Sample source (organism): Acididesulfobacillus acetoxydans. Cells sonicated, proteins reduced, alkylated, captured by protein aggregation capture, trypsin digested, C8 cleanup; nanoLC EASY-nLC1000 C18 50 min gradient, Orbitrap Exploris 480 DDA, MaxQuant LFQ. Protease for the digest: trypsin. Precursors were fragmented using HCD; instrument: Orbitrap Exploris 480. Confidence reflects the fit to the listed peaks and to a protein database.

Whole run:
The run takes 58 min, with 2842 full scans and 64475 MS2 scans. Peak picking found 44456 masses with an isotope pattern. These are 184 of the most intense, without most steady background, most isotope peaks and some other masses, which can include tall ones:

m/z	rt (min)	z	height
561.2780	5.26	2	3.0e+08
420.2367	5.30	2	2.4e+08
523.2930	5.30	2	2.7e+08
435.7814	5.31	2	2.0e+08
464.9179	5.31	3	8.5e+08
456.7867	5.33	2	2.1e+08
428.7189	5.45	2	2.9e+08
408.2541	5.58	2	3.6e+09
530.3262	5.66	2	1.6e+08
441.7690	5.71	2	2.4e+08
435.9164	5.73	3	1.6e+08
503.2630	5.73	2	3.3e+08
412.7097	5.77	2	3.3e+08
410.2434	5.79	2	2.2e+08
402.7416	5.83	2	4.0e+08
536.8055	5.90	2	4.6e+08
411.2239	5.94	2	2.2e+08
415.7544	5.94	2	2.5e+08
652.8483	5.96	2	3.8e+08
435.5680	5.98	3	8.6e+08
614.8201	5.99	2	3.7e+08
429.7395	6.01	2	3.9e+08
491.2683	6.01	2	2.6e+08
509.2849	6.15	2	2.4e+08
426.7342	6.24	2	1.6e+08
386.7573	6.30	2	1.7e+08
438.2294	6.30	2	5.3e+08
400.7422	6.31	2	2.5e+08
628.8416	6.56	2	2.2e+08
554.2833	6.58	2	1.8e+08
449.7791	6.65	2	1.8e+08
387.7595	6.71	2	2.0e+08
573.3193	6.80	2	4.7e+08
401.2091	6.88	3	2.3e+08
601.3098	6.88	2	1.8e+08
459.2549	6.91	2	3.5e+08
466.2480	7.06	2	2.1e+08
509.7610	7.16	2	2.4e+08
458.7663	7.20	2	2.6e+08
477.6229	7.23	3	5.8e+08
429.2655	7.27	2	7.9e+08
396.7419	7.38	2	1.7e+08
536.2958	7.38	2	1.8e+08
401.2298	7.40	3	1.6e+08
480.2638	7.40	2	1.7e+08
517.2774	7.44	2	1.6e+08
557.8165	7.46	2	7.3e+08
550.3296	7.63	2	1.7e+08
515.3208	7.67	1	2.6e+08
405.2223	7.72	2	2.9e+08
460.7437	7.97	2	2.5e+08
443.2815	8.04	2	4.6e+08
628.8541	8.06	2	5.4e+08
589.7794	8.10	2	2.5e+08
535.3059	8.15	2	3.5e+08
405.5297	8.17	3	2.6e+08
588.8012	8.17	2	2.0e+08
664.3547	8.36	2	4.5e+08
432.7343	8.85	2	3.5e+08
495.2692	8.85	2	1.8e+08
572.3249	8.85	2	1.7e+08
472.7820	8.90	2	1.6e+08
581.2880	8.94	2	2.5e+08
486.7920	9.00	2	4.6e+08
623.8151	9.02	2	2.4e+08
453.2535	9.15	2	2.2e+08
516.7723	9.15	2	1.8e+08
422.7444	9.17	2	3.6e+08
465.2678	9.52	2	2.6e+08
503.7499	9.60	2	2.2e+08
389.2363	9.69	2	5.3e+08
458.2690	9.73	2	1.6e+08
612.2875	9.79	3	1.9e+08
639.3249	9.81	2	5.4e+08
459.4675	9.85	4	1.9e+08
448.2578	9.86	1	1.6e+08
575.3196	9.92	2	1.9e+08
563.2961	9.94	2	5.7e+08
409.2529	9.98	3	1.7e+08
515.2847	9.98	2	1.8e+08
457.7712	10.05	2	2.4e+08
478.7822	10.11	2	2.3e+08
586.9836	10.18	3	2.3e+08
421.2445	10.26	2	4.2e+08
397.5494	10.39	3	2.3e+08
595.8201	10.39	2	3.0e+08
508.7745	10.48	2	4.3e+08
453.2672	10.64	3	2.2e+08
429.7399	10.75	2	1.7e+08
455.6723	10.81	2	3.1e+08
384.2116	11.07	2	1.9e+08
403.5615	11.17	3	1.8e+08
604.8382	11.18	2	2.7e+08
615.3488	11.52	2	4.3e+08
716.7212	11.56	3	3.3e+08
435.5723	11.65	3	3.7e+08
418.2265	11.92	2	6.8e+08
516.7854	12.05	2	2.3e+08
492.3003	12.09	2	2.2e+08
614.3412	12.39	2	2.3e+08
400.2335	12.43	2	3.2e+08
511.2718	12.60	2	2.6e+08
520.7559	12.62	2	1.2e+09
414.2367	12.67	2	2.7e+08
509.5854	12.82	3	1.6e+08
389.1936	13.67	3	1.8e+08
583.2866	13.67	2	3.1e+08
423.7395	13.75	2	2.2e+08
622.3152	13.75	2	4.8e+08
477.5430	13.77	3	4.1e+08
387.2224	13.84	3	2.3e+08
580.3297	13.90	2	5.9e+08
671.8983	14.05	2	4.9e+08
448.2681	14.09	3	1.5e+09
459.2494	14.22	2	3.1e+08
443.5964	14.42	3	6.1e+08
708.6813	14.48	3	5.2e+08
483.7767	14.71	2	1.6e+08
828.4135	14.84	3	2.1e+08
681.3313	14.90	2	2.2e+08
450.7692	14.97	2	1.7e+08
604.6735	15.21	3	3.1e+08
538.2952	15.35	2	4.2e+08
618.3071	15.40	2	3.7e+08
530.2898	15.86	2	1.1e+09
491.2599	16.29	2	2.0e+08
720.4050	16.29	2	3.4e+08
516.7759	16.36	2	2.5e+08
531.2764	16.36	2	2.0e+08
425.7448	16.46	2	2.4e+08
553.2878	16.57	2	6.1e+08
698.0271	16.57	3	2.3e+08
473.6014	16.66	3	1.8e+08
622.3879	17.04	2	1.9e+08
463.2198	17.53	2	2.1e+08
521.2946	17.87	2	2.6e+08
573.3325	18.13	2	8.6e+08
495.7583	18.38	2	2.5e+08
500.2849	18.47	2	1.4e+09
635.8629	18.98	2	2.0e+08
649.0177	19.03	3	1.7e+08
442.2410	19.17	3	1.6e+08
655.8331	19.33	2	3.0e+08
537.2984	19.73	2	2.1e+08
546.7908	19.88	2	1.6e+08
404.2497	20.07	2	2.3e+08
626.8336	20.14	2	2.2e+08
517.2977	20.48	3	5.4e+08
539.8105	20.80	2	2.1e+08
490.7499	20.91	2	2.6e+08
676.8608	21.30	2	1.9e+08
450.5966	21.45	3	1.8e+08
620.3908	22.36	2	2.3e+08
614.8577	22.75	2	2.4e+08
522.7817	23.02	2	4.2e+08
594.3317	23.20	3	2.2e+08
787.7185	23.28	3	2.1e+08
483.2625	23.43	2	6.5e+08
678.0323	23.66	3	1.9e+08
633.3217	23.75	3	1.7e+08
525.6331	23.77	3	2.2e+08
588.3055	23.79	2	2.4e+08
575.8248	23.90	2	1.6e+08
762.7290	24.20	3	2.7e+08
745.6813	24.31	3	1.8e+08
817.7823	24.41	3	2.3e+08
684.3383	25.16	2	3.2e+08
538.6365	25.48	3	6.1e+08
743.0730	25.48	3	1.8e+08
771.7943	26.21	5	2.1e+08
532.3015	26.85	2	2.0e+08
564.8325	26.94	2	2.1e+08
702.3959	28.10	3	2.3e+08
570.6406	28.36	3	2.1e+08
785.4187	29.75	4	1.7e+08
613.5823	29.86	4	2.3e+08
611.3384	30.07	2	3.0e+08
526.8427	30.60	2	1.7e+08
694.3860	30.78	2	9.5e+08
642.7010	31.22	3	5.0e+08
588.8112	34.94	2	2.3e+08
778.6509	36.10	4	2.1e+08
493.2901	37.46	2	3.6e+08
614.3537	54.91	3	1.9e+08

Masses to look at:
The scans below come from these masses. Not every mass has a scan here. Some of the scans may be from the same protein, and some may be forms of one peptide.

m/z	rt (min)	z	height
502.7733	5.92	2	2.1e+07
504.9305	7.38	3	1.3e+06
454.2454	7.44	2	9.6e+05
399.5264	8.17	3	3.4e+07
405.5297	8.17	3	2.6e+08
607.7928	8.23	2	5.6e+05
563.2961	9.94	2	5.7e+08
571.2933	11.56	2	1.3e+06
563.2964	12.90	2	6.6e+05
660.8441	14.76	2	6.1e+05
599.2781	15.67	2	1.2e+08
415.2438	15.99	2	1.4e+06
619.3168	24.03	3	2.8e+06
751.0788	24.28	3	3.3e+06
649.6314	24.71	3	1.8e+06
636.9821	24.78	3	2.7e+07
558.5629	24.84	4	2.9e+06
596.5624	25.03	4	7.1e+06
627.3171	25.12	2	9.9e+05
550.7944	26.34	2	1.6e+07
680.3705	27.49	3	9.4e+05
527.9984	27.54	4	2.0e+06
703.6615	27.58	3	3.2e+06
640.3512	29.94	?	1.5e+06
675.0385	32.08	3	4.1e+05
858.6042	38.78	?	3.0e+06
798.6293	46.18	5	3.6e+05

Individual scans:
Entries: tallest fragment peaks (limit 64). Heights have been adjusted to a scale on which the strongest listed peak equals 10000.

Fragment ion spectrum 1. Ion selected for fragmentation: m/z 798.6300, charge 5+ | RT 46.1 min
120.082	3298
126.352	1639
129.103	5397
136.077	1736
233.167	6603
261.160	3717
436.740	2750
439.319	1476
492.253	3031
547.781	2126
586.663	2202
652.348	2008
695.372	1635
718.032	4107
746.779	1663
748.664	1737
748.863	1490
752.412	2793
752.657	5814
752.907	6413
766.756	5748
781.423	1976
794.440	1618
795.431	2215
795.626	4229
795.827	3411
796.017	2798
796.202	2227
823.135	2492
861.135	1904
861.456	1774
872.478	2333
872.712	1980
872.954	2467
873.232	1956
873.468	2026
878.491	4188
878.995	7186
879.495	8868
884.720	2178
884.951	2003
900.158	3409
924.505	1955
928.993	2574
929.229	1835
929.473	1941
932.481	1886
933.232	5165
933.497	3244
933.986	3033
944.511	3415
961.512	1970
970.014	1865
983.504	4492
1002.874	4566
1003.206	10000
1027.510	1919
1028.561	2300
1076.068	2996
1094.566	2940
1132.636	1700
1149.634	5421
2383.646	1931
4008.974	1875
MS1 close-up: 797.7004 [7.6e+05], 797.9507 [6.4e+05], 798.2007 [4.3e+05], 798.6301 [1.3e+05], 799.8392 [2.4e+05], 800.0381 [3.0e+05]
Fragment ions: 1094.566 y9, 547.781 y9^2, 861.135 y22^3, 1002.874 y26^3, 261.160 b2 +FI, 983.504 b8, 492.253 b8^2, 932.481 b16^2, 129.103 y1-H2O, 933.986 y15-H2O^2, 233.167 a2, 120.082 imm. F, 136.077 imm. Y, 1003.206 y26^3 iso1
Peptide: FILEHNTQPNVDDKLVAGLKEEIYKPFALFEENK
How sure: possible, 60%
From: Adenylyl-sulfate reductase (DEACI_0465, A0A8S0XAH9), if the peptide is right

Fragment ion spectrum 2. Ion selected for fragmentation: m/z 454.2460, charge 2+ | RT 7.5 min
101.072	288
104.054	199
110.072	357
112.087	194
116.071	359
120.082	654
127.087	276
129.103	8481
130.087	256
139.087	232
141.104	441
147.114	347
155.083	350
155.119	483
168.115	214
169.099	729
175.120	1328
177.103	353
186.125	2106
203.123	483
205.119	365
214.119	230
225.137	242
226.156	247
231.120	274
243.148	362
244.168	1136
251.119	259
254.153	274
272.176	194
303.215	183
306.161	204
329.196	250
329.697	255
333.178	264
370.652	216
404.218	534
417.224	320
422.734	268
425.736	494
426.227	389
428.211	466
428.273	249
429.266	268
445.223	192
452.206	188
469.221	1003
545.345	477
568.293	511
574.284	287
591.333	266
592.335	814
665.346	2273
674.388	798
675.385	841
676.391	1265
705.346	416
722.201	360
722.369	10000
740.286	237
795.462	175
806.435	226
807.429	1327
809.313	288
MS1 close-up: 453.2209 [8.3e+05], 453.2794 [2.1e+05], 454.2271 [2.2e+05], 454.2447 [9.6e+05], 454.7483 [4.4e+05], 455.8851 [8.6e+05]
Fragment ions: 175.120 y1 +R, 306.161 y2 +M, 469.221 y3 +Y, 568.293 y4 +V, 665.346 y5 +P, 333.178 y5^2, 722.369 y6 +G, 425.736 y7^2 +K, 186.125 b2 +GK, 243.148 b3 +G, 705.346 y6-NH3, 417.224 y7-NH3^2, 168.115 b2-H2O, 169.099 b2-NH3, 225.137 b3-H2O, 127.087 internal GP-CO, 155.083 internal GP, 254.153 internal GPV, 104.054 imm. M, 112.087 imm. R-NH3
Peptide: GKGPVYMR
How sure: confident, 99%
From: Adenylyl-sulfate reductase (DEACI_0465, A0A8S0XAH9)

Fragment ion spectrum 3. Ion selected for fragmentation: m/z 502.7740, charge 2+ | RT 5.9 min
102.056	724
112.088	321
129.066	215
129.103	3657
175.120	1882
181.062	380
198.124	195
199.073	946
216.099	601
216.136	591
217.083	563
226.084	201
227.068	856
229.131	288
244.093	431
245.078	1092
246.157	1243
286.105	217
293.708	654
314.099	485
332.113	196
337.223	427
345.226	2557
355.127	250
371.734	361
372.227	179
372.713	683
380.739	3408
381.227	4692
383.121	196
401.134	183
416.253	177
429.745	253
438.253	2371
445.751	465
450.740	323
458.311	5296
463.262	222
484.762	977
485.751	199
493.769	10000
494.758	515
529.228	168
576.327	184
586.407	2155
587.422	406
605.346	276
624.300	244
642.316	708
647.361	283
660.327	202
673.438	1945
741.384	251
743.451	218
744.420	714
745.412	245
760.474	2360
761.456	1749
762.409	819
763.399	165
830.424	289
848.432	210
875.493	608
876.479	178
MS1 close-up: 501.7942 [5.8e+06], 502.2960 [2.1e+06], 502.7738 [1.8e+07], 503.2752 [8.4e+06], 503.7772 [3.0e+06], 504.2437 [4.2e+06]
Fragment ions: 175.120 y1 +R, 246.157 y2 +A, 345.226 y3 +V, 458.311 y4 +L, 586.407 y5 +K, 293.708 y5^2, 673.438 y6 +S, 337.223 y6^2, 760.474 y7 +S, 380.739 y7^2, 875.493 y8 +D, 438.253 y8^2, 245.078 b2 +ED, 332.113 b3 +S, 660.327 b6 +SKL, 830.424 b8 +VA, 229.131 y2-NH3, 743.451 y7-NH3, 371.734 y7-H2O^2, 372.227 y7-NH3^2, 227.068 b2-H2O, 314.099 b3-H2O, 401.134 b4-H2O, 529.228 b5-H2O, 642.316 b6-H2O, 741.384 b7-H2O, 102.056 a1, 217.083 a2, 493.769 parent-H2O^2, 198.124 internal SK-H2O, 216.136 internal SK, 416.253 internal SSKL, 112.088 imm. R-NH3
Peptide: EDSSKLVAR
How sure: confident, 99%
From: Adenylyl-sulfate reductase (DEACI_0465, A0A8S0XAH9)

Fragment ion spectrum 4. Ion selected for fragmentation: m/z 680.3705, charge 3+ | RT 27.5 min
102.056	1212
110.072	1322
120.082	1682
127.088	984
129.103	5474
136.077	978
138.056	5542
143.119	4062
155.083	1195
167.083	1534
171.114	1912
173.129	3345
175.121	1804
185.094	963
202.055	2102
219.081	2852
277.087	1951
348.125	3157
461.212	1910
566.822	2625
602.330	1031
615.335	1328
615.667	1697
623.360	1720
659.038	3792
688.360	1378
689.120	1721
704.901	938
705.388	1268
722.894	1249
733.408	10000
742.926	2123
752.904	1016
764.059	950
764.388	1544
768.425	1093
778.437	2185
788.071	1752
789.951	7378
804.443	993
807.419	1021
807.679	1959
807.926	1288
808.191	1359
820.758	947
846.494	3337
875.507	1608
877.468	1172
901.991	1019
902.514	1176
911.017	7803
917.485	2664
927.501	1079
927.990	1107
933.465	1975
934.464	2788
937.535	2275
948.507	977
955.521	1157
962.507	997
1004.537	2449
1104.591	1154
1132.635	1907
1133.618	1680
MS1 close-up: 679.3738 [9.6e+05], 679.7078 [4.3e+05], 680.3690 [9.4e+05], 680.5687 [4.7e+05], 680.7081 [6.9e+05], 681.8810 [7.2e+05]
Fragment ions: 175.121 y1 +R, 875.507 y8, 1004.537 y9 +E, 1132.635 y10 +K, 566.822 y10^2, 623.360 y11^2 +L, 704.901 y12^2 +Y, 733.408 y13^2 +G, 789.951 y14^2 +I, 846.494 y15^2 +L, 911.017 y16^2 +E, 219.081 b2 +AM[+15.9949], 348.125 b3 +E, 461.212 b4 +L, 902.514 y16-NH3^2, 155.083 b2-CH4SO, 659.038 parent-CH4SO^3, 102.056 imm. E, 136.077 imm. Y
Peptide: AM[+15.9949]ELIGYLKEDSSKLVAR
How sure: confident, 99%
From: Adenylyl-sulfate reductase (DEACI_0465, A0A8S0XAH9)

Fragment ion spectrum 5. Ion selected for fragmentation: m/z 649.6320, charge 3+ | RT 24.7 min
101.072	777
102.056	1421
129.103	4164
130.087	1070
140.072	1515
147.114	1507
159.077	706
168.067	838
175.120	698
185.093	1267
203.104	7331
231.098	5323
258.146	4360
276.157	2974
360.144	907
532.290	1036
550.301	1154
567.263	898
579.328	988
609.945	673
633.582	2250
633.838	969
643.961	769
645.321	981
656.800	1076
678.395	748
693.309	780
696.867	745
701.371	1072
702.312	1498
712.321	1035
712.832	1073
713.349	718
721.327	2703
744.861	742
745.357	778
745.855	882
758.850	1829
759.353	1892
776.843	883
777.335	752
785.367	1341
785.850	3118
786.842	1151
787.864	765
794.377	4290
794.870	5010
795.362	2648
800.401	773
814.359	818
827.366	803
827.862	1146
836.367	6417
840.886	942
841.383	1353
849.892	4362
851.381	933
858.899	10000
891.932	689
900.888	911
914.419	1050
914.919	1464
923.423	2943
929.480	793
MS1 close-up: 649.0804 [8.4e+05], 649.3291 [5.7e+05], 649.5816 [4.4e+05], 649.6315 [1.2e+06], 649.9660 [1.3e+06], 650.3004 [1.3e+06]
Fragment ions: 147.114 y1 +K, 276.157 y2 +E, 702.312 y12^2, 758.850 y13^2 +I, 794.377 y14^2 +A, 858.899 y15^2 +E, 923.423 y16^2 +E, 231.098 b2 +TE, 360.144 b3 +E, 836.367 b15^2, 900.888 b16^2 +E, 129.103 y1-H2O, 130.087 y1-NH3, 258.146 y2-H2O, 693.309 y12-H2O^2, 785.367 y14-H2O^2, 785.850 y14-NH3^2, 849.892 y15-H2O^2, 914.419 y16-H2O^2, 712.321 b7-NH3, 827.366 b15-H2O^2, 827.862 b15-NH3^2, 203.104 a2, 643.961 parent-NH3^3, 101.072 imm. Q, 102.056 imm. E, 759.353 y13^2 iso1, 914.919 y16-H2O^2 iso1
Peptide: TEEAIANLAKQYEGDEK with a calcium ion in place of two protons (+37.947 Da) (unlocalised)
How sure: possible, 40%
From: Adenylyl-sulfate reductase (DEACI_0465, A0A8S0XAH9), if the peptide is right

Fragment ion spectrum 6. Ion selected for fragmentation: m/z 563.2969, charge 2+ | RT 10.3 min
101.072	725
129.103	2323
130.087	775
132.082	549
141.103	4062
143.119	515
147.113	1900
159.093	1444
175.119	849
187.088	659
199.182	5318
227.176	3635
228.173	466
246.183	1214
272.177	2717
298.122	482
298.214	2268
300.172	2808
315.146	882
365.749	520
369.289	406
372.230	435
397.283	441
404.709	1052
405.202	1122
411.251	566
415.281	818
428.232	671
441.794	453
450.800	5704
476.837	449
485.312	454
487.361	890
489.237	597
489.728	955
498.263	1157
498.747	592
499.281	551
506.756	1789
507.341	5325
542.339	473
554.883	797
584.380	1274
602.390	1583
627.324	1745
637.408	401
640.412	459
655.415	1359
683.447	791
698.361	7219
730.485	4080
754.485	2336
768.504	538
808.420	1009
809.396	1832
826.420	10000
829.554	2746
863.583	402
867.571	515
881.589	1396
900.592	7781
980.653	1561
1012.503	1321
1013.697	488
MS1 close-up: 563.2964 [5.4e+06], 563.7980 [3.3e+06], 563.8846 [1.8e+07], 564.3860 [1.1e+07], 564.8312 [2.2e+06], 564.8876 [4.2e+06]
Fragment ions: 175.119 y1 +R, 411.251 y3 +HV, 627.324 y5 +ES, 698.361 y6 +A, 826.420 y7 +Q, 1012.503 y8 +W, 506.756 y8^2, 300.172 b2 +IW, 428.232 b3 +Q, 808.420 y7-H2O, 809.396 y7-NH3, 404.709 y7-H2O^2, 405.202 y7-NH3^2, 272.177 a2, 101.072 imm. Q, 159.093 imm. W
Peptide: IWQAESHVR
How sure: confident, 99%
From: Adenylyl-sulfate reductase (DEACI_0465, A0A8S0XAH9)
Likely co-fragmented peptide: LLAVKDKIVK, 2+, precursor 563.88. Ions: 147.113 y1, 227.176 b2, 246.183 y2, 298.214 b3, 397.283 b4, 487.361 y4, 602.390 y5, 730.485 y6, 768.504 b7, 829.554 y7, 881.589 b8, 900.592 y8, 980.653 b9

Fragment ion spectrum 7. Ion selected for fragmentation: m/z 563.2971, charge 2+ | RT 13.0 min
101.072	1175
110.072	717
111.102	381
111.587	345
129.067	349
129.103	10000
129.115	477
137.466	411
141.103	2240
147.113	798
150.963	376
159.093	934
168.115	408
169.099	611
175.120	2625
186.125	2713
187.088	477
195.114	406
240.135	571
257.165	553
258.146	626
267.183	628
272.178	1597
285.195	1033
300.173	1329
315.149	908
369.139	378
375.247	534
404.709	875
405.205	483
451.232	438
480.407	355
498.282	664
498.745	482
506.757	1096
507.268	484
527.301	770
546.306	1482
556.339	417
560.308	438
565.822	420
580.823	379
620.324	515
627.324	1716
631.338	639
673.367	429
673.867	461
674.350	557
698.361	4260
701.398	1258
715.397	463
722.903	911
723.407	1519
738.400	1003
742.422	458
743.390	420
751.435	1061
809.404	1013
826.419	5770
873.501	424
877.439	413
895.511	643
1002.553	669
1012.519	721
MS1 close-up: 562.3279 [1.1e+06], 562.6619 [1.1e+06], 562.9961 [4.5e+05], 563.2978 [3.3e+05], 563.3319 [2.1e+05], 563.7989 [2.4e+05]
The same precursor as scan 6, but 3 min later. Shared peaks include scan 6's b2, y1, y5, y6, y7 and y8^2.
Fragment ions: 175.120 y1 +R, 498.282 y4 +SHV, 627.324 y5 +E, 698.361 y6 +A, 826.419 y7 +Q, 506.757 y8^2 +W, 300.173 b2 +IW, 257.165 y2-NH3, 809.404 y7-NH3, 404.709 y7-H2O^2, 405.205 y7-NH3^2, 272.178 a2, 101.072 imm. Q, 110.072 imm. H, 129.115 imm. R, 159.093 imm. W
Peptide: IWQAESHVR
How sure: confident, 99%
From: Adenylyl-sulfate reductase (DEACI_0465, A0A8S0XAH9)

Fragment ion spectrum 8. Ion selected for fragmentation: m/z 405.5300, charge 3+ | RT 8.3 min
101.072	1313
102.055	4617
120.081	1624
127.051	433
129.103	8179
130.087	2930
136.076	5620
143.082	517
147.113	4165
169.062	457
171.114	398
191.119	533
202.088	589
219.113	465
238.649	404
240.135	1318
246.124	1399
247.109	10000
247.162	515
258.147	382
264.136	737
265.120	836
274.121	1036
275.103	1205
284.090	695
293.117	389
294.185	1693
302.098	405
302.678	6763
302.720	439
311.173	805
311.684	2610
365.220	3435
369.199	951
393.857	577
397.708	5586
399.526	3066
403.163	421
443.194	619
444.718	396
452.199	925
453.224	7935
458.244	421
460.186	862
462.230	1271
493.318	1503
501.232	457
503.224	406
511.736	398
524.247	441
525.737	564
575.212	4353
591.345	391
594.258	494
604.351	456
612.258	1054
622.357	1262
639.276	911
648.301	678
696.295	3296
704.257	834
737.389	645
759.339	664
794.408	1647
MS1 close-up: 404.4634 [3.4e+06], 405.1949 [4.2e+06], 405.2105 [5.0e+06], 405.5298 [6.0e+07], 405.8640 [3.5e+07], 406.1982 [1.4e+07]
Fragment ions: 147.113 y1 +K, 294.185 y2 +F, 365.220 y3 +A, 493.318 y4 +K, 247.162 y4^2, 622.357 y5 +E, 311.684 y5^2, 737.389 y6 +D, 369.199 y6^2, 794.408 y7 +G, 397.708 y7^2, 462.230 y8^2 +E, 129.103 y1-H2O, 130.087 y1-NH3, 238.649 y4-NH3^2, 604.351 y5-H2O, 302.678 y5-H2O^2, 453.224 y8-H2O^2, 274.121 b2-H2O, 275.103 b2-NH3, 403.163 b3-H2O, 460.186 b4-H2O, 575.212 b5-H2O, 704.257 b6-H2O, 452.199 b8-H2O^2, 525.737 b9-H2O^2, 101.072 a1, 264.136 a2, 399.526 parent-H2O^3, 191.119 internal AF-CO, 219.113 internal AF, 240.135 internal EK-H2O, 258.147 internal EK, 265.120 internal YE-CO, 284.090 internal EGD-H2O, 293.117 internal YE, 302.098 internal EGD, 102.055 imm. E, 120.081 imm. F, 136.076 imm. Y
Peptide: QYEGDEKAFK
How sure: confident, 99%
From: Adenylyl-sulfate reductase (DEACI_0465, A0A8S0XAH9)

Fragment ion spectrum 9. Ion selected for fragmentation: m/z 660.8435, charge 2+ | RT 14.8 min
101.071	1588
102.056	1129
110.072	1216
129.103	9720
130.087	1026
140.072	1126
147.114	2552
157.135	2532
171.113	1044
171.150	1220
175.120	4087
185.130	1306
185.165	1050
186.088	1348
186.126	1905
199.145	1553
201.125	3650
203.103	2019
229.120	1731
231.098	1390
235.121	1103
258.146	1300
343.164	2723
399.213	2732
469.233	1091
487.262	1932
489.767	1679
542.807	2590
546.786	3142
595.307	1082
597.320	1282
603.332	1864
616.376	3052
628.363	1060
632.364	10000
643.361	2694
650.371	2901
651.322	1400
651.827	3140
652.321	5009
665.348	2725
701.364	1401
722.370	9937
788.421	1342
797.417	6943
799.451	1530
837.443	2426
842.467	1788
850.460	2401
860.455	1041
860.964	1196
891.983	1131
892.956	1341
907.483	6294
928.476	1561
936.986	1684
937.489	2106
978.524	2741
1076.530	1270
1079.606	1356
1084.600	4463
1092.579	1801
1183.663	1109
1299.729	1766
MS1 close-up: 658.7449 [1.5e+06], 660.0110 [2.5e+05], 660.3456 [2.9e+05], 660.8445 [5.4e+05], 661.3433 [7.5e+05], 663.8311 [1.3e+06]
Relative to scan 2, the neutral mass is about 413.19 Da heavier. The peaks in common include that scan's y1, y3, y5 and y6.
Fragment ions: 175.120 y1 +R, 469.233 y3 +YM, 665.348 y5 +PV, 722.370 y6 +G, 850.460 y7 +K, 907.483 y8 +G, 978.524 y9 +A, 489.767 y9^2, 1092.579 y10 +N, 546.786 y10^2, 603.332 y11^2 +L, 229.120 b2 +DL, 343.164 b3 +N, 201.125 a2
Peptide: DLNAGKGPVYMR
How sure: confident, 99%
From: Adenylyl-sulfate reductase (DEACI_0465, A0A8S0XAH9)

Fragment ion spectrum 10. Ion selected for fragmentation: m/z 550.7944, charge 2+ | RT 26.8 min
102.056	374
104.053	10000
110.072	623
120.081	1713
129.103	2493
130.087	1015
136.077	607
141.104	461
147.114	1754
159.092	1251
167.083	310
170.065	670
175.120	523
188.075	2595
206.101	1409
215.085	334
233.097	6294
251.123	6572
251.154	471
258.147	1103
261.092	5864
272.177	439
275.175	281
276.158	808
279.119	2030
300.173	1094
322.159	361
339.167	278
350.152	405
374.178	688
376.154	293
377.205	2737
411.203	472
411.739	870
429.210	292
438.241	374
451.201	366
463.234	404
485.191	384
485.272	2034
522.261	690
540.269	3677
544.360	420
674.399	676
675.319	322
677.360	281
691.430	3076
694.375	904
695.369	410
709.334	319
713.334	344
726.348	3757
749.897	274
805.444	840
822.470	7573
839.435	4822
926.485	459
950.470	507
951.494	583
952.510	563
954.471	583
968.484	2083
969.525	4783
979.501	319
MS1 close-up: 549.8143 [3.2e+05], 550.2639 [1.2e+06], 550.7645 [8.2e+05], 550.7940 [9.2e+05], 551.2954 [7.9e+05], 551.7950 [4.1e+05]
Fragment ions: 147.114 y1 +K, 275.175 y2 +Q, 544.360 y4 +RL, 691.430 y5 +F, 822.470 y6 +M, 411.739 y6^2, 969.525 y7 +F, 485.272 y7^2, 279.119 b2 +MF, 713.334 b5 +MFR, 954.471 b7 +LQ, 129.103 y1-H2O, 130.087 y1-NH3, 258.147 y2-NH3, 674.399 y5-NH3, 805.444 y6-NH3, 952.510 y7-NH3, 251.123 a2, 926.485 a7, 104.053 imm. M, 120.081 imm. F
Peptide: MFMFRLQK
How sure: confident, 99%
From: Adenylyl-sulfate reductase (DEACI_0465, A0A8S0XAH9)
Likely co-fragmented peptide: MELWYTEK, 2+, precursor 550.26. Ions: 261.092 b2, 276.158 y2, 374.178 b3, 377.205 y3, 540.269 y4, 726.348 y5, 839.435 y6, 968.484 y7

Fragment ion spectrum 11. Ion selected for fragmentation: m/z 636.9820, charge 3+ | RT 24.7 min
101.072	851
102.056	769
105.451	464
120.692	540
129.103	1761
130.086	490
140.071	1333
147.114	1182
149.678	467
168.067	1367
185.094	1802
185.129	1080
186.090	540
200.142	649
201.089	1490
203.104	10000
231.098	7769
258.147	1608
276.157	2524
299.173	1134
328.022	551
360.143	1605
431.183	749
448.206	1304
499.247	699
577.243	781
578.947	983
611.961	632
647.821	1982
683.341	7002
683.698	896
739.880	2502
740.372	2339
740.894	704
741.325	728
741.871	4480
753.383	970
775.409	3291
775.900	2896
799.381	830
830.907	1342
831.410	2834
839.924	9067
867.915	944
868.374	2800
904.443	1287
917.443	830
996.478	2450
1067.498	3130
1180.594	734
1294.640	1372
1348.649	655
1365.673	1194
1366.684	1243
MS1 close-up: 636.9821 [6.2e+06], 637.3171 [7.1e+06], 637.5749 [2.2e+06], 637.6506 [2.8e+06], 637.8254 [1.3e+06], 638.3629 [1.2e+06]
Fragment ions: 147.114 y1 +K, 276.157 y2 +E, 448.206 y4 +GD, 577.243 y5 +E, 868.374 y7 +QY, 996.478 y8 +K, 1067.498 y9 +A, 1180.594 y10 +L, 1294.640 y11 +N, 647.821 y11^2, 1365.673 y12 +A, 683.341 y12^2, 739.880 y13^2 +I, 775.409 y14^2 +A, 839.924 y15^2 +E, 904.443 y16^2 +E, 231.098 b2 +TE, 360.143 b3 +E, 431.183 b4 +A, 129.103 y1-H2O, 130.086 y1-NH3, 258.147 y2-H2O, 1348.649 y12-NH3, 830.907 y15-H2O^2, 831.410 y15-NH3^2, 203.104 a2, 185.129 internal AI, 186.090 internal AN, 200.142 internal AK, 201.089 internal EA, 299.173 internal IAN, 101.072 imm. Q, 102.056 imm. E, 1366.684 y12 iso1
Peptide: TEEAIANLAKQYEGDEK
How sure: confident, 99%
From: Adenylyl-sulfate reductase (DEACI_0465, A0A8S0XAH9)

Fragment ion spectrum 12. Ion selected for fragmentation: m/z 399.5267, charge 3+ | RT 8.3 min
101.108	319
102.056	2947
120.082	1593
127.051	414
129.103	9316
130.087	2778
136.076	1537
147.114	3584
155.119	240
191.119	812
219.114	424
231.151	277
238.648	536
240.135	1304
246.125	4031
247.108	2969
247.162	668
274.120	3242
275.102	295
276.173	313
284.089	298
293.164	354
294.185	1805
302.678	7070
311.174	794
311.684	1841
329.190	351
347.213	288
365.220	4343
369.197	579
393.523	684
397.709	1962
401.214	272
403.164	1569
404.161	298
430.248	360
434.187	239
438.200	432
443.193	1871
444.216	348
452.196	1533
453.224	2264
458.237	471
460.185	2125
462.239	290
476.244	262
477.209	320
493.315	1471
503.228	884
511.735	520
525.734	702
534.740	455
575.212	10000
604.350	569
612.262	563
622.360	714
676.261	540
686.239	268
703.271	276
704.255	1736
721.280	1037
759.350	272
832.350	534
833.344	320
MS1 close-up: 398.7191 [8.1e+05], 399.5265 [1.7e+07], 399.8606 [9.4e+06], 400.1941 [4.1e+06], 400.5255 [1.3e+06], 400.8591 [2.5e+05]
Against scan 8, the neutral mass is about 18.01 Da lighter. Shared peaks include scan 8's y2, y3, y4, y4^2, y5, y5^2, y6^2 and y7^2. Shifted by that mass, divided by the ion's charge: scan 8's y8^2 to 453.224.
Fragment ions: 147.114 y1 +K, 294.185 y2 +F, 365.220 y3 +A, 493.315 y4 +K, 247.162 y4^2, 622.360 y5 +E, 311.684 y5^2, 369.197 y6^2 +D, 397.709 y7^2 +G, 453.224 y8^2 +E[-18.0106], 403.164 b3 +QYE[-18.0106], 460.185 b4 +G, 575.212 b5 +D, 704.255 b6 +E, 832.350 b7 +K, 452.196 b8^2 +A, 525.734 b9^2 +F, 129.103 y1-H2O, 130.087 y1-NH3, 276.173 y2-H2O, 347.213 y3-H2O, 238.648 y4-NH3^2, 604.350 y5-H2O, 302.678 y5-H2O^2, 444.216 y8-H2O^2, 274.120 b2-H2O, 275.102 b2-NH3, 686.239 b6-H2O, 443.193 b8-H2O^2, 676.261 a6, 393.523 parent-H2O^3, 191.119 internal AF-CO, 219.114 internal AF, 284.089 internal E[-18.0106]GD, 101.108 imm. K, 102.056 imm. E, 120.082 imm. F, 136.076 imm. Y
Peptide: QYE[-18.0106]GDEKAFK
How sure: probable, 90%
From: Adenylyl-sulfate reductase (DEACI_0465, A0A8S0XAH9)

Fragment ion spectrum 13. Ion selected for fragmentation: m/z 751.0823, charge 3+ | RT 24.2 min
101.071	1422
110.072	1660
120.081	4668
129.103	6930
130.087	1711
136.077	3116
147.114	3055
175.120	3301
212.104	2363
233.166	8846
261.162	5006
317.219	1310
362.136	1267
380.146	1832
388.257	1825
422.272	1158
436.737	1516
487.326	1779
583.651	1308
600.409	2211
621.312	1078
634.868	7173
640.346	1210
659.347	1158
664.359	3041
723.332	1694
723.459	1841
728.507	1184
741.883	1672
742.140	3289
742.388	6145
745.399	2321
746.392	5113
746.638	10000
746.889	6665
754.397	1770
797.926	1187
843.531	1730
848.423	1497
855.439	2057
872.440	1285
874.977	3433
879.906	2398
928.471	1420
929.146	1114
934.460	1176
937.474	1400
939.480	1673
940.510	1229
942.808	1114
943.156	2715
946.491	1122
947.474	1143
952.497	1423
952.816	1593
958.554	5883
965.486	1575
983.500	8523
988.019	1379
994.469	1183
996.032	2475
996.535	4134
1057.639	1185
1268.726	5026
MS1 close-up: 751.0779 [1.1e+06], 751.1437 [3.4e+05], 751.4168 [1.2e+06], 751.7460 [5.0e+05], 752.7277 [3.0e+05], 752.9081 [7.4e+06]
Fragment ions: 147.114 y1 +K, 317.219 y3 +GL, 388.257 y4 +A, 487.326 y5 +V, 600.409 y6 +L, 728.507 y7 +K, 843.531 y8 +D, 422.272 y8^2, 958.554 y9 +D, 1057.639 y10 +V, 1268.726 y12 +PN, 634.868 y12^2, 874.977 y16^2, 939.480 y17^2 +E, 996.032 y18^2 +L, 664.359 y18^3, 261.162 b2 +FI, 640.346 b5 +LEH, 754.397 b6 +N, 855.439 b7 +T, 983.500 b8 +Q, 129.103 y1-H2O, 130.087 y1-NH3, 797.926 y15-NH3^2, 965.486 b8-H2O, 233.166 a2, 745.399 parent-NH3^3, 212.104 internal PN, 101.071 imm. Q, 110.072 imm. H, 120.081 imm. F, 996.535 y18^2 iso1
Peptide: FILEHNTQPNVDDKLVAGLK
How sure: confident, 99%
From: Adenylyl-sulfate reductase (DEACI_0465, A0A8S0XAH9)

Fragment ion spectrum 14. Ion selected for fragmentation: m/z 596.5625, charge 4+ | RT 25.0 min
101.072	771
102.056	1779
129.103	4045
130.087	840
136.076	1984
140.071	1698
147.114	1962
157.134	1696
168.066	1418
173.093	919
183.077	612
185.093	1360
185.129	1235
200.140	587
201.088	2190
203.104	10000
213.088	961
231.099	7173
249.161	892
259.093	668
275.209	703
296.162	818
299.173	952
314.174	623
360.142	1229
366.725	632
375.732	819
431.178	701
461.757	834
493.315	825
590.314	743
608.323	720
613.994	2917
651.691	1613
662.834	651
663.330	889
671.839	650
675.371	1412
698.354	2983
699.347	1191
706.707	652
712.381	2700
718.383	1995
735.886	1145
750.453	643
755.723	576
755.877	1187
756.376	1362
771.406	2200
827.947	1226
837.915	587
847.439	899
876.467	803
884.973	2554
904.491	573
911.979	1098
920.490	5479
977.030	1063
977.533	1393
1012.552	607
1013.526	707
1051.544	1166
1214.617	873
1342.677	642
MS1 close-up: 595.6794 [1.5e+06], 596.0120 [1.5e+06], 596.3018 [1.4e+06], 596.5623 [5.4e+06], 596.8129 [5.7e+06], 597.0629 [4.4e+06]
Compared with scan 11, this peptide measures about 474.30 Da heavier. The peaks in common include that scan's b2, b3, b4 and y1. Moved by the same mass, divided by the ion's charge: scan 11's y2 to 750.453 (y6 here), y5 to 1051.544 (y9 here), y7 to 1342.677 (y11 here), y11^2 to 884.973 (y15^2 here), y12^2 to 920.490 (y16^2 here).
Fragment ions: 147.114 y1 +K, 275.209 y2 +K, 493.315 y4 +AF, 750.453 y6 +EK, 375.732 y6^2, 461.757 y8^2 +GD, 1051.544 y9 +E, 1214.617 y10 +Y, 1342.677 y11 +Q, 671.839 y11^2, 735.886 y12^2 +K, 771.406 y13^2 +A, 827.947 y14^2 +L, 884.973 y15^2 +N, 590.314 y15^3, 920.490 y16^2 +A, 613.994 y16^3, 977.030 y17^2 +I, 651.691 y17^3, 1012.552 y18^2 +A, 675.371 y18^3, 718.383 y19^3 +E, 231.099 b2 +TE, 360.142 b3 +E, 431.178 b4 +A, 129.103 y1-H2O, 130.087 y1-NH3, 366.725 y6-H2O^2, 904.491 y8-H2O, 662.834 y11-H2O^2, 663.330 y11-NH3^2, 911.979 y16-NH3^2, 213.088 b2-H2O, 203.104 a2, 157.134 internal AI-CO, 173.093 internal EA-CO, 183.077 internal EA-H2O, 185.129 internal AI, 200.140 internal AK, 201.088 internal EA, 259.093 internal EE, 296.162 internal EAI-H2O, 299.173 internal IAN, 314.174 internal EAI, 101.072 imm. Q, 102.056 imm. E, 136.076 imm. Y, 977.533 y17^2 iso1
Peptide: TEEAIANLAKQYEGDEKAFKK
How sure: confident, 99%
From: Adenylyl-sulfate reductase (DEACI_0465, A0A8S0XAH9)

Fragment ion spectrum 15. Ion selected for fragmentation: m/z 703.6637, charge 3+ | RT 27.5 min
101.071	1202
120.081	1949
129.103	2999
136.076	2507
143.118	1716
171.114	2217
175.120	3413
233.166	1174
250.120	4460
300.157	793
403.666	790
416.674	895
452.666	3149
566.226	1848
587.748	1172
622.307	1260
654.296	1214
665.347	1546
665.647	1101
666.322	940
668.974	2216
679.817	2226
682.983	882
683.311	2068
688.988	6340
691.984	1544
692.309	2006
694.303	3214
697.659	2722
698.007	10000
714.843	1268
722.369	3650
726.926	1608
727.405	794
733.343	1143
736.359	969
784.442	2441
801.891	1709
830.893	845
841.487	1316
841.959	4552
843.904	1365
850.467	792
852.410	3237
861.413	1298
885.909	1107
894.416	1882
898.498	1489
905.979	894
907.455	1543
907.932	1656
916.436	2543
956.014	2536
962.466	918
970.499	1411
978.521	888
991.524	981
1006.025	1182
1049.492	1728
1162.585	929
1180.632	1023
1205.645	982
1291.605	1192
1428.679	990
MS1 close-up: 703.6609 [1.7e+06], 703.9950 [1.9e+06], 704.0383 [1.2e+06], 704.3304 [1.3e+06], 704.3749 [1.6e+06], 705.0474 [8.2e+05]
Relative to scan 9, this peptide measures about 788.30 Da heavier. Recurring here: scan 9's y1, y5, y6, y7 and y9.
Fragment ions: 175.120 y1 +R, 665.347 y5, 722.369 y6 +G, 850.467 y7 +K, 978.521 y9 +AG, 1205.645 y11 +LN, 679.817 y12^2 +D[+37.9559], 736.359 y13^2 +L, 801.891 y14^2 +M, 852.410 y15^2 +T, 916.436 y16^2 +Q, 665.647 y17^3 +Y, 694.303 b12^2, 843.904 y15-NH3^2, 907.932 y16-NH3^2, 733.343 b6-H2O, 250.120 a2, 697.659 parent-H2O^3, 101.071 imm. Q, 136.076 imm. Y
Peptide: NYQTMLDLNAGKGPVYMR with a potassium ion in place of a proton (+37.956 Da) (unlocalised)
How sure: probable, 90%
From: Adenylyl-sulfate reductase (DEACI_0465, A0A8S0XAH9)

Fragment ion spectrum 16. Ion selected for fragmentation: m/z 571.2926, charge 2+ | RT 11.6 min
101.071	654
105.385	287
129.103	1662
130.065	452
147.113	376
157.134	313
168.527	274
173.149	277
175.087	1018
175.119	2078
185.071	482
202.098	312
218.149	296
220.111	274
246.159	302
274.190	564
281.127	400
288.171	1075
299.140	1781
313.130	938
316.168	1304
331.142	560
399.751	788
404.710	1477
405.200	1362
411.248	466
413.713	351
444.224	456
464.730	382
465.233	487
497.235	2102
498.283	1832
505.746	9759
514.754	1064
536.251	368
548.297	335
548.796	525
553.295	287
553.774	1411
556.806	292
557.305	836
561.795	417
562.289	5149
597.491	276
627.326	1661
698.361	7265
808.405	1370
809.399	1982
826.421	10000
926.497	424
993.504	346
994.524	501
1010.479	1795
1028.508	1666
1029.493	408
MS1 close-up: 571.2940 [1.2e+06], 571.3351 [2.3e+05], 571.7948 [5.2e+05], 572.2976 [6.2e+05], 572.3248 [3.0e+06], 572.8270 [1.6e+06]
Compared with scan 7, the neutral mass is about 15.99 Da heavier. The peaks in common include scan 7's y1, y4, y5, y6 and y7. Moved by the same mass, divided by the ion's charge: scan 7's b2 to 316.168, y8^2 to 514.754.
Fragment ions: 175.119 y1 +R, 274.190 y2 +V, 411.248 y3 +H, 498.283 y4 +S, 627.326 y5 +E, 698.361 y6 +A, 826.421 y7 +Q, 413.713 y7^2, 1028.508 y8 +W[+15.9949], 514.754 y8^2, 316.168 b2 +IW[+15.9949], 444.224 b3 +Q, 808.405 y7-H2O, 809.399 y7-NH3, 404.710 y7-H2O^2, 405.200 y7-NH3^2, 1010.479 y8-H2O, 505.746 y8-H2O^2, 288.171 a2, 562.289 parent-H2O^2, 331.142 internal W[+15.9949]Q, 101.071 imm. Q
Peptide: IW[+15.9949]QAESHVR
How sure: probable, 90%
From: Adenylyl-sulfate reductase (DEACI_0465, A0A8S0XAH9)

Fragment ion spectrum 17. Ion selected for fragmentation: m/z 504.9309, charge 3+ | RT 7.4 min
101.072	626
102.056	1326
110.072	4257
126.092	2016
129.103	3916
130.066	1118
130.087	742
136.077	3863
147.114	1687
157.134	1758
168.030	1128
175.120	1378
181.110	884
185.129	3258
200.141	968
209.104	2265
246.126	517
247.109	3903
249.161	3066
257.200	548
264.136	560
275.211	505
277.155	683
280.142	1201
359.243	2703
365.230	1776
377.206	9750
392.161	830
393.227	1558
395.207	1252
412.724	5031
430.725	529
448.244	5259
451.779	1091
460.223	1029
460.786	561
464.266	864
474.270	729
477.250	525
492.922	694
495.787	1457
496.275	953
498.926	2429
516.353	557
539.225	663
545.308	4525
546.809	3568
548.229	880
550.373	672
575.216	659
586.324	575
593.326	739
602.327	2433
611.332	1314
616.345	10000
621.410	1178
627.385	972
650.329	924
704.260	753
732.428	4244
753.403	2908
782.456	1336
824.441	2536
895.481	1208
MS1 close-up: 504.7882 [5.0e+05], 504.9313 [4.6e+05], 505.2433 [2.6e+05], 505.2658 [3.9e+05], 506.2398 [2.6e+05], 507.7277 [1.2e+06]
Relative to scan 8, the neutral mass is about 298.20 Da heavier. Shared peaks include that scan's y1. Moved by the same mass, divided by the ion's charge: scan 8's y5^2 to 460.786 (y7^2 here), y7^2 to 546.809 (y9^2 here), y8^2 to 611.332 (y10^2 here).
Fragment ions: 147.114 y1 +K, 275.211 y2 +K, 550.373 y4 +FK, 621.410 y5 +A, 460.786 y7^2 +EK[+42.0106], 546.809 y9^2 +GD, 611.332 y10^2 +E, 129.103 y1-H2O, 130.087 y1-NH3, 257.200 y2-H2O, 451.779 y7-H2O^2, 602.327 y10-H2O^2, 575.216 b5-H2O, 704.260 b6-H2O, 101.072 a1, 264.136 a2, 498.926 parent-H2O^3, 102.056 imm. E, 126.092 imm. K(ac)-NH3, 136.077 imm. Y
Peptide: QYEGDEK[+42.0106]AFKKK
How sure: confident, 98%
From: Adenylyl-sulfate reductase (DEACI_0465, A0A8S0XAH9)
Likely co-fragmented peptide: IAAHAADLAR, 2+, precursor 504.79. Ions: 175.120 y1, 185.129 b2, 359.243 y3, 393.227 b4, 464.266 b5, 474.270 y4, 545.308 y5, 616.345 y6, 650.329 b7, 753.403 y7, 824.441 y8, 895.481 y9

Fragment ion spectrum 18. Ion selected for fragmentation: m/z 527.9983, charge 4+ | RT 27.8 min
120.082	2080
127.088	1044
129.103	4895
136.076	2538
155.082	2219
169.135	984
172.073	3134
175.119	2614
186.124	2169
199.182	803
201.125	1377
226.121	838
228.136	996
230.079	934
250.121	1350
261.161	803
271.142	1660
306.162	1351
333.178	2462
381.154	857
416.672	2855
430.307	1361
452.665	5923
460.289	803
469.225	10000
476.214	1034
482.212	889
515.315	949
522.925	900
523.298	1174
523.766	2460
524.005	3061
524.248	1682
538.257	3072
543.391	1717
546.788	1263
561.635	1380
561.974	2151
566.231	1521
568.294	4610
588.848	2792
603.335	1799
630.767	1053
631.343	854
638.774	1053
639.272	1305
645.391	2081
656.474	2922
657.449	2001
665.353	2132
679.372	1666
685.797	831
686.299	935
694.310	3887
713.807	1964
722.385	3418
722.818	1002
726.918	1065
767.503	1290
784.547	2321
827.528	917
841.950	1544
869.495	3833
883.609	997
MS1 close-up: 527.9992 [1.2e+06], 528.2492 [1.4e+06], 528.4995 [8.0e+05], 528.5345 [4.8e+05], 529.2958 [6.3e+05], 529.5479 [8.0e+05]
Fragment ions: 175.119 y1 +R, 306.162 y2 +M, 469.225 y3 +Y, 568.294 y4 +V, 665.353 y5 +P, 333.178 y5^2, 546.788 y10^2, 603.335 y11^2 +L, 694.310 b12^2, 722.818 b13^2 +G, 685.797 b12-NH3^2, 713.807 b13-H2O^2, 250.121 a2, 136.076 imm. Y, 686.299 b12-NH3^2 iso1
Peptide: NYQTMLDLNAGKGPVYMR, carrying a calcium ion in place of two protons (+37.947 Da) at an undetermined site
How sure: possible, 40%
From: Adenylyl-sulfate reductase (DEACI_0465, A0A8S0XAH9), if the peptide is right

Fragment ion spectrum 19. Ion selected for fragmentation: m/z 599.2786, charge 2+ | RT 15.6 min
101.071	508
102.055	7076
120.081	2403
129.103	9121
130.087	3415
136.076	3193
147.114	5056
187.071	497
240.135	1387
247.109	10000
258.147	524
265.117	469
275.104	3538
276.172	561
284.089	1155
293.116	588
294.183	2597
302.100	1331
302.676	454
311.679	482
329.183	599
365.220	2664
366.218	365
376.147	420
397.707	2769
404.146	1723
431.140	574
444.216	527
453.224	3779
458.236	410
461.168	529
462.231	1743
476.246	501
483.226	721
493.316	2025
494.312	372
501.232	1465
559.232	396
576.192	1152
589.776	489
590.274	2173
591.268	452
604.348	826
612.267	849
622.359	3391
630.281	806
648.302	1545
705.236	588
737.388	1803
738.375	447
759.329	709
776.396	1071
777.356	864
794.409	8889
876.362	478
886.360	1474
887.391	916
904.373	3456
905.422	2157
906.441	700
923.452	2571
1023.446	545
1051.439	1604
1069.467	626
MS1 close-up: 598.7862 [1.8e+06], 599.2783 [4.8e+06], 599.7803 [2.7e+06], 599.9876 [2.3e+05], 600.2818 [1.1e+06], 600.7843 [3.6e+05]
Compared with scan 8, this peptide measures about 17.03 Da lighter. Shared peaks include that scan's y3, y4, y5, y5^2, y6, y7, y7^2 and y8^2.
Fragment ions: 147.114 y1 +K, 294.183 y2 +F, 365.220 y3 +A, 493.316 y4 +K, 622.359 y5 +E, 311.679 y5^2, 737.388 y6 +D, 794.409 y7 +G, 397.707 y7^2, 923.452 y8 +E, 462.231 y8^2, 275.104 b2 +[-17.0265]-QY, 404.146 b3 +E, 461.168 b4 +G, 576.192 b5 +D, 705.236 b6 +E, 904.373 b8 +KA, 1051.439 b9 +F, 129.103 y1-H2O, 130.087 y1-NH3, 276.172 y2-H2O, 604.348 y5-H2O, 302.676 y5-H2O^2, 776.396 y7-H2O, 453.224 y8-H2O^2, 886.360 b8-H2O, 247.109 a2, 1023.446 a9, 590.274 parent-H2O^2, 187.071 internal EG, 240.135 internal EK-H2O, 258.147 internal EK, 284.089 internal EGD-H2O, 293.116 internal YE, 302.100 internal EGD, 329.183 internal EKA, 431.140 internal EGDE, 101.071 imm. Q, 102.055 imm. E, 120.081 imm. F, 136.076 imm. Y
Peptide: [-17.0265]-QYEGDEKAFK
How sure: confident, 99%
From: Adenylyl-sulfate reductase (DEACI_0465, A0A8S0XAH9)

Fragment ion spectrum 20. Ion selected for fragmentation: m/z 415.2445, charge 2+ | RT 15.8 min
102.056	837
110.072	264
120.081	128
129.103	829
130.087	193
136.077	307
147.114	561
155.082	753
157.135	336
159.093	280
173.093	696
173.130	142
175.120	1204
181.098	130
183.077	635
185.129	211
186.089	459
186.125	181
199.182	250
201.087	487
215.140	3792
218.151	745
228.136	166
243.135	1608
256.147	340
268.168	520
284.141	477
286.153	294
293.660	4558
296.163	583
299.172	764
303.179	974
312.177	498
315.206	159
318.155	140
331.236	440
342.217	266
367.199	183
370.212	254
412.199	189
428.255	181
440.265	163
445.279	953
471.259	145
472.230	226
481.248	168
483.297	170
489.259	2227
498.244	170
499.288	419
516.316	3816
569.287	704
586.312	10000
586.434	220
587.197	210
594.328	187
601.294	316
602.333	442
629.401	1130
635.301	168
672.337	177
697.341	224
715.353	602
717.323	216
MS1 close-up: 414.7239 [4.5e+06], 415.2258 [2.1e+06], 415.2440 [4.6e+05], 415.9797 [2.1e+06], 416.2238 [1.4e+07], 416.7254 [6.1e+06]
Fragment ions: 147.114 y1 +K, 218.151 y2 +A, 331.236 y3 +L, 445.279 y4 +N, 516.316 y5 +A, 629.401 y6 +I, 315.206 y6^2, 201.087 b2 +EA, 129.103 y1-H2O, 130.087 y1-NH3, 428.255 y4-NH3, 499.288 y5-NH3, 183.077 b2-H2O, 296.163 b3-H2O, 367.199 b4-H2O, 594.328 b6-H2O, 102.056 a1, 173.093 a2, 299.172 internal IAN, 370.212 internal AIAN
Peptide: EAIANLAK
How sure: confident, 99%
From: Adenylyl-sulfate reductase (DEACI_0465, A0A8S0XAH9)

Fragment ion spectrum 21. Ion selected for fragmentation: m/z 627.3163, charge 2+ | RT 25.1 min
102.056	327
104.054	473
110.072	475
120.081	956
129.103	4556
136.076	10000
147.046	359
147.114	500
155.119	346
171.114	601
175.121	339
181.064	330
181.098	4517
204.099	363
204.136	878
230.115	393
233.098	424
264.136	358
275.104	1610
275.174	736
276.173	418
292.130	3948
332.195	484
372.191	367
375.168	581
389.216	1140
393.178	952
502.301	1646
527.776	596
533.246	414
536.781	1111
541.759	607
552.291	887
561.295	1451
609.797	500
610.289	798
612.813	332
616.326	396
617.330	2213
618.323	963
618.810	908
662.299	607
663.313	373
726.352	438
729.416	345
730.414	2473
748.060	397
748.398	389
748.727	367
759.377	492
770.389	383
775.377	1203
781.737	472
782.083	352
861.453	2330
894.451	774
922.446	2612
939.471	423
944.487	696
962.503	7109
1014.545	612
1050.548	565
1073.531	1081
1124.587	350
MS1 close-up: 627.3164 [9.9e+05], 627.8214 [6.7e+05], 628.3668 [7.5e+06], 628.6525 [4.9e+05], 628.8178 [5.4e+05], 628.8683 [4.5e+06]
Fragment ions: 147.114 y1 +K, 204.136 y2 +G, 275.174 y3 +A, 389.216 y4 +N, 502.301 y5 +L, 617.330 y6 +D, 730.414 y7 +L, 861.453 y8 +M, 962.503 y9 +T, 292.130 b2 +YQ, 393.178 b3 +T, 129.103 y1-H2O, 372.191 y4-NH3, 944.487 y9-H2O, 1073.531 y10-NH3, 536.781 y10-H2O^2, 275.104 b2-NH3, 375.168 b3-H2O, 264.136 a2, 230.115 internal QT, 233.098 internal TM, 104.054 imm. M, 136.076 imm. Y
Peptide: YQTMLDLNAGK
How sure: confident, 99%
From: Adenylyl-sulfate reductase (DEACI_0465, A0A8S0XAH9)

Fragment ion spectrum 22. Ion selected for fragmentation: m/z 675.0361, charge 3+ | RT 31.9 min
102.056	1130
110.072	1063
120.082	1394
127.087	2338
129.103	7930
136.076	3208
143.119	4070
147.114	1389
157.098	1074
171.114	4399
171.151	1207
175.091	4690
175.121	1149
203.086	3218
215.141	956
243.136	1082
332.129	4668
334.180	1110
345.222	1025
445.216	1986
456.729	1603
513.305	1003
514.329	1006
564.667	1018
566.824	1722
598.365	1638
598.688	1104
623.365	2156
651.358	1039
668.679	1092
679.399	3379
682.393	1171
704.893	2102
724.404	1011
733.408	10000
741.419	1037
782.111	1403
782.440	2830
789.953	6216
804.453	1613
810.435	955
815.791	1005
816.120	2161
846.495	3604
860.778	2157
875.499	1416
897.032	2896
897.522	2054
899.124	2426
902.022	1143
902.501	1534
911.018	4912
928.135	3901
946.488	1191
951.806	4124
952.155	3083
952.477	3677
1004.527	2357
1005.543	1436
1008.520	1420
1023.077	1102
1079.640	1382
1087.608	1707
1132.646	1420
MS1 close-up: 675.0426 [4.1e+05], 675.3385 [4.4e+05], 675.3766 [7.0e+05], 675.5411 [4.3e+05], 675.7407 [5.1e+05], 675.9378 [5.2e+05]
Against scan 4, the neutral mass is about 16.00 Da lighter. The peaks in common include that scan's y10, y10^2, y11^2, y12^2, y13^2, y14^2, y15^2 and y16^2. Shifted by that mass: scan 4's b3 to 332.129, b4 to 445.216.
Fragment ions: 175.121 y1 +R, 345.222 y3 +VA, 875.499 y8, 1004.527 y9 +E, 1132.646 y10 +K, 566.824 y10^2, 623.365 y11^2 +L, 704.893 y12^2 +Y, 733.408 y13^2 +G, 789.953 y14^2 +I, 846.495 y15^2 +L, 564.667 y15^3, 911.018 y16^2 +E, 651.358 y17^3 +M, 203.086 b2 +AM, 332.129 b3 +E, 445.216 b4 +L, 724.404 y13-H2O^2, 902.022 y16-H2O^2, 902.501 y16-NH3^2, 175.091 a2, 143.119 internal IG-CO, 171.114 internal IG, 215.141 internal EL-CO, 243.136 internal EL, 334.180 internal IGY, 102.056 imm. E, 136.076 imm. Y
Peptide: AMELIGYLKEDSSKLVAR
How sure: confident, 99%
From: Adenylyl-sulfate reductase (DEACI_0465, A0A8S0XAH9)

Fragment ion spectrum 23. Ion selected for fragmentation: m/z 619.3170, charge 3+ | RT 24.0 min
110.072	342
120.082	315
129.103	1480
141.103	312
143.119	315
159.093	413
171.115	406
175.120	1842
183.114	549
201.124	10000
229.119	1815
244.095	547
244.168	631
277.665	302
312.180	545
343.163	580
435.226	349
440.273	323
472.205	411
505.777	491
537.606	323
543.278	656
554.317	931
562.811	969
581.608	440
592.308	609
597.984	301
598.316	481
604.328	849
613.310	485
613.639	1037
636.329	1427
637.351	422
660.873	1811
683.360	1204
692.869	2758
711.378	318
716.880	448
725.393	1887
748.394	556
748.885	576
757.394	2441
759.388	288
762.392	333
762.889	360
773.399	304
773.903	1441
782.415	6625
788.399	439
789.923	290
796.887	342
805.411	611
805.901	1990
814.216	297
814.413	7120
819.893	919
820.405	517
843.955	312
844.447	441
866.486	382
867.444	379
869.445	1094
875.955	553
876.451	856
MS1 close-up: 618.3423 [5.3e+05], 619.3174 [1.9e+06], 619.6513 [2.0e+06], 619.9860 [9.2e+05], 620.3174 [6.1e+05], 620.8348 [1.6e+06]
Fragment ions: 175.120 y1 +R, 312.180 y2 +H, 440.273 y3 +K, 554.317 y4 +N, 277.665 y4^2, 683.360 y5 +E, 869.445 y6 +W, 435.226 y6^2, 562.811 y8^2 +RV, 636.329 y9^2 +M[+15.9949], 692.869 y10^2 +L, 757.394 y11^2 +E, 814.413 y12^2 +N, 543.278 y12^3, 229.119 b2 +DL, 343.163 b3 +N, 472.205 b4 +E, 604.328 y9-CH4SO^2, 660.873 y10-CH4SO^2, 725.393 y11-CH4SO^2, 748.394 y11-H2O^2, 748.885 y11-NH3^2, 782.415 y12-CH4SO^2, 805.411 y12-H2O^2, 805.901 y12-NH3^2, 201.124 a2, 597.984 parent-CH4SO^3, 613.310 parent-H2O^3, 613.639 parent-NH3^3, 244.095 internal NE, 110.072 imm. H, 159.093 imm. W, 598.316 parent-CH4SO^3 iso1
Peptide: DLNELM[+15.9949]RVWENKHR
How sure: confident, 99%
From: Adenylyl-sulfate reductase (DEACI_0465, A0A8S0XAH9)

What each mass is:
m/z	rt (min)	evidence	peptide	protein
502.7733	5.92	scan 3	EDSSKLVAR	Adenylyl-sulfate reductase (A0A8S0XAH9)
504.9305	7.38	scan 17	QYEGDEK[+42.0106]AFKKK	Adenylyl-sulfate reductase (A0A8S0XAH9)
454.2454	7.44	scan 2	GKGPVYMR	Adenylyl-sulfate reductase (A0A8S0XAH9)
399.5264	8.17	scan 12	QYE[-18.0106]GDEKAFK	Adenylyl-sulfate reductase (A0A8S0XAH9)
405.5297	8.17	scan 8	QYEGDEKAFK	Adenylyl-sulfate reductase (A0A8S0XAH9)
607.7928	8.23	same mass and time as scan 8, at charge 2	QYEGDEKAFK	Adenylyl-sulfate reductase (A0A8S0XAH9)
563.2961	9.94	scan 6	IWQAESHVR	Adenylyl-sulfate reductase (A0A8S0XAH9)
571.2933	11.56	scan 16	IW[+15.9949]QAESHVR	Adenylyl-sulfate reductase (A0A8S0XAH9)
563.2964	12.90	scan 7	IWQAESHVR	Adenylyl-sulfate reductase (A0A8S0XAH9)
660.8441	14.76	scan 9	DLNAGKGPVYMR	Adenylyl-sulfate reductase (A0A8S0XAH9)
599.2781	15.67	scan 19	[-17.0265]-QYEGDEKAFK	Adenylyl-sulfate reductase (A0A8S0XAH9)
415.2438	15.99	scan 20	EAIANLAK	Adenylyl-sulfate reductase (A0A8S0XAH9)
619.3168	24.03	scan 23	DLNELM[+15.9949]RVWENKHR	Adenylyl-sulfate reductase (A0A8S0XAH9)
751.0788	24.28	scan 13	FILEHNTQPNVDDKLVAGLK	Adenylyl-sulfate reductase (A0A8S0XAH9)
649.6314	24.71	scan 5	TEEAIANLAKQYEGDEK plus a calcium ion in place of two protons (+37.947 Da), site not determined (only a guess)	Adenylyl-sulfate reductase (A0A8S0XAH9), if the peptide is right
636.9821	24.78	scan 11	TEEAIANLAKQYEGDEK	Adenylyl-sulfate reductase (A0A8S0XAH9)
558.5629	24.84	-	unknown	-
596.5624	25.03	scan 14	TEEAIANLAKQYEGDEKAFKK	Adenylyl-sulfate reductase (A0A8S0XAH9)
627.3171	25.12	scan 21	YQTMLDLNAGK	Adenylyl-sulfate reductase (A0A8S0XAH9)
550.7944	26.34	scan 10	MFMFRLQK	Adenylyl-sulfate reductase (A0A8S0XAH9)
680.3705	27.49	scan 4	AM[+15.9949]ELIGYLKEDSSKLVAR	Adenylyl-sulfate reductase (A0A8S0XAH9)
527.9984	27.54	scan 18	NYQTMLDLNAGKGPVYMR, carrying a calcium ion in place of two protons (+37.947 Da) at an undetermined site (only a guess)	Adenylyl-sulfate reductase (A0A8S0XAH9), if the peptide is right
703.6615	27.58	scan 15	NYQTMLDLNAGKGPVYMR, carrying a potassium ion in place of a proton (+37.956 Da) at an undetermined site	Adenylyl-sulfate reductase (A0A8S0XAH9)
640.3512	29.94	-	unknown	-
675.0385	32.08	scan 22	AMELIGYLKEDSSKLVAR	Adenylyl-sulfate reductase (A0A8S0XAH9)
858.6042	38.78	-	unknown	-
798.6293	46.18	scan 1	FILEHNTQPNVDDKLVAGLKEEIYKPFALFEENK (uncertain)	Adenylyl-sulfate reductase (A0A8S0XAH9), if the peptide is right

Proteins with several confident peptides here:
- Scans 2, 3, 4, 6, 7, 8, 9, 10, 11, 12, 13, 14, 15, 16, 17, 19, 20, 21, 22 and 23: 15 peptides of Adenylyl-sulfate reductase (DEACI_0465, A0A8S0XAH9). These scans cover residues 301-340, 453-472, 503-510 and 533-573 of its 629 residues. Scans 1, 5 and 18 may belong here too.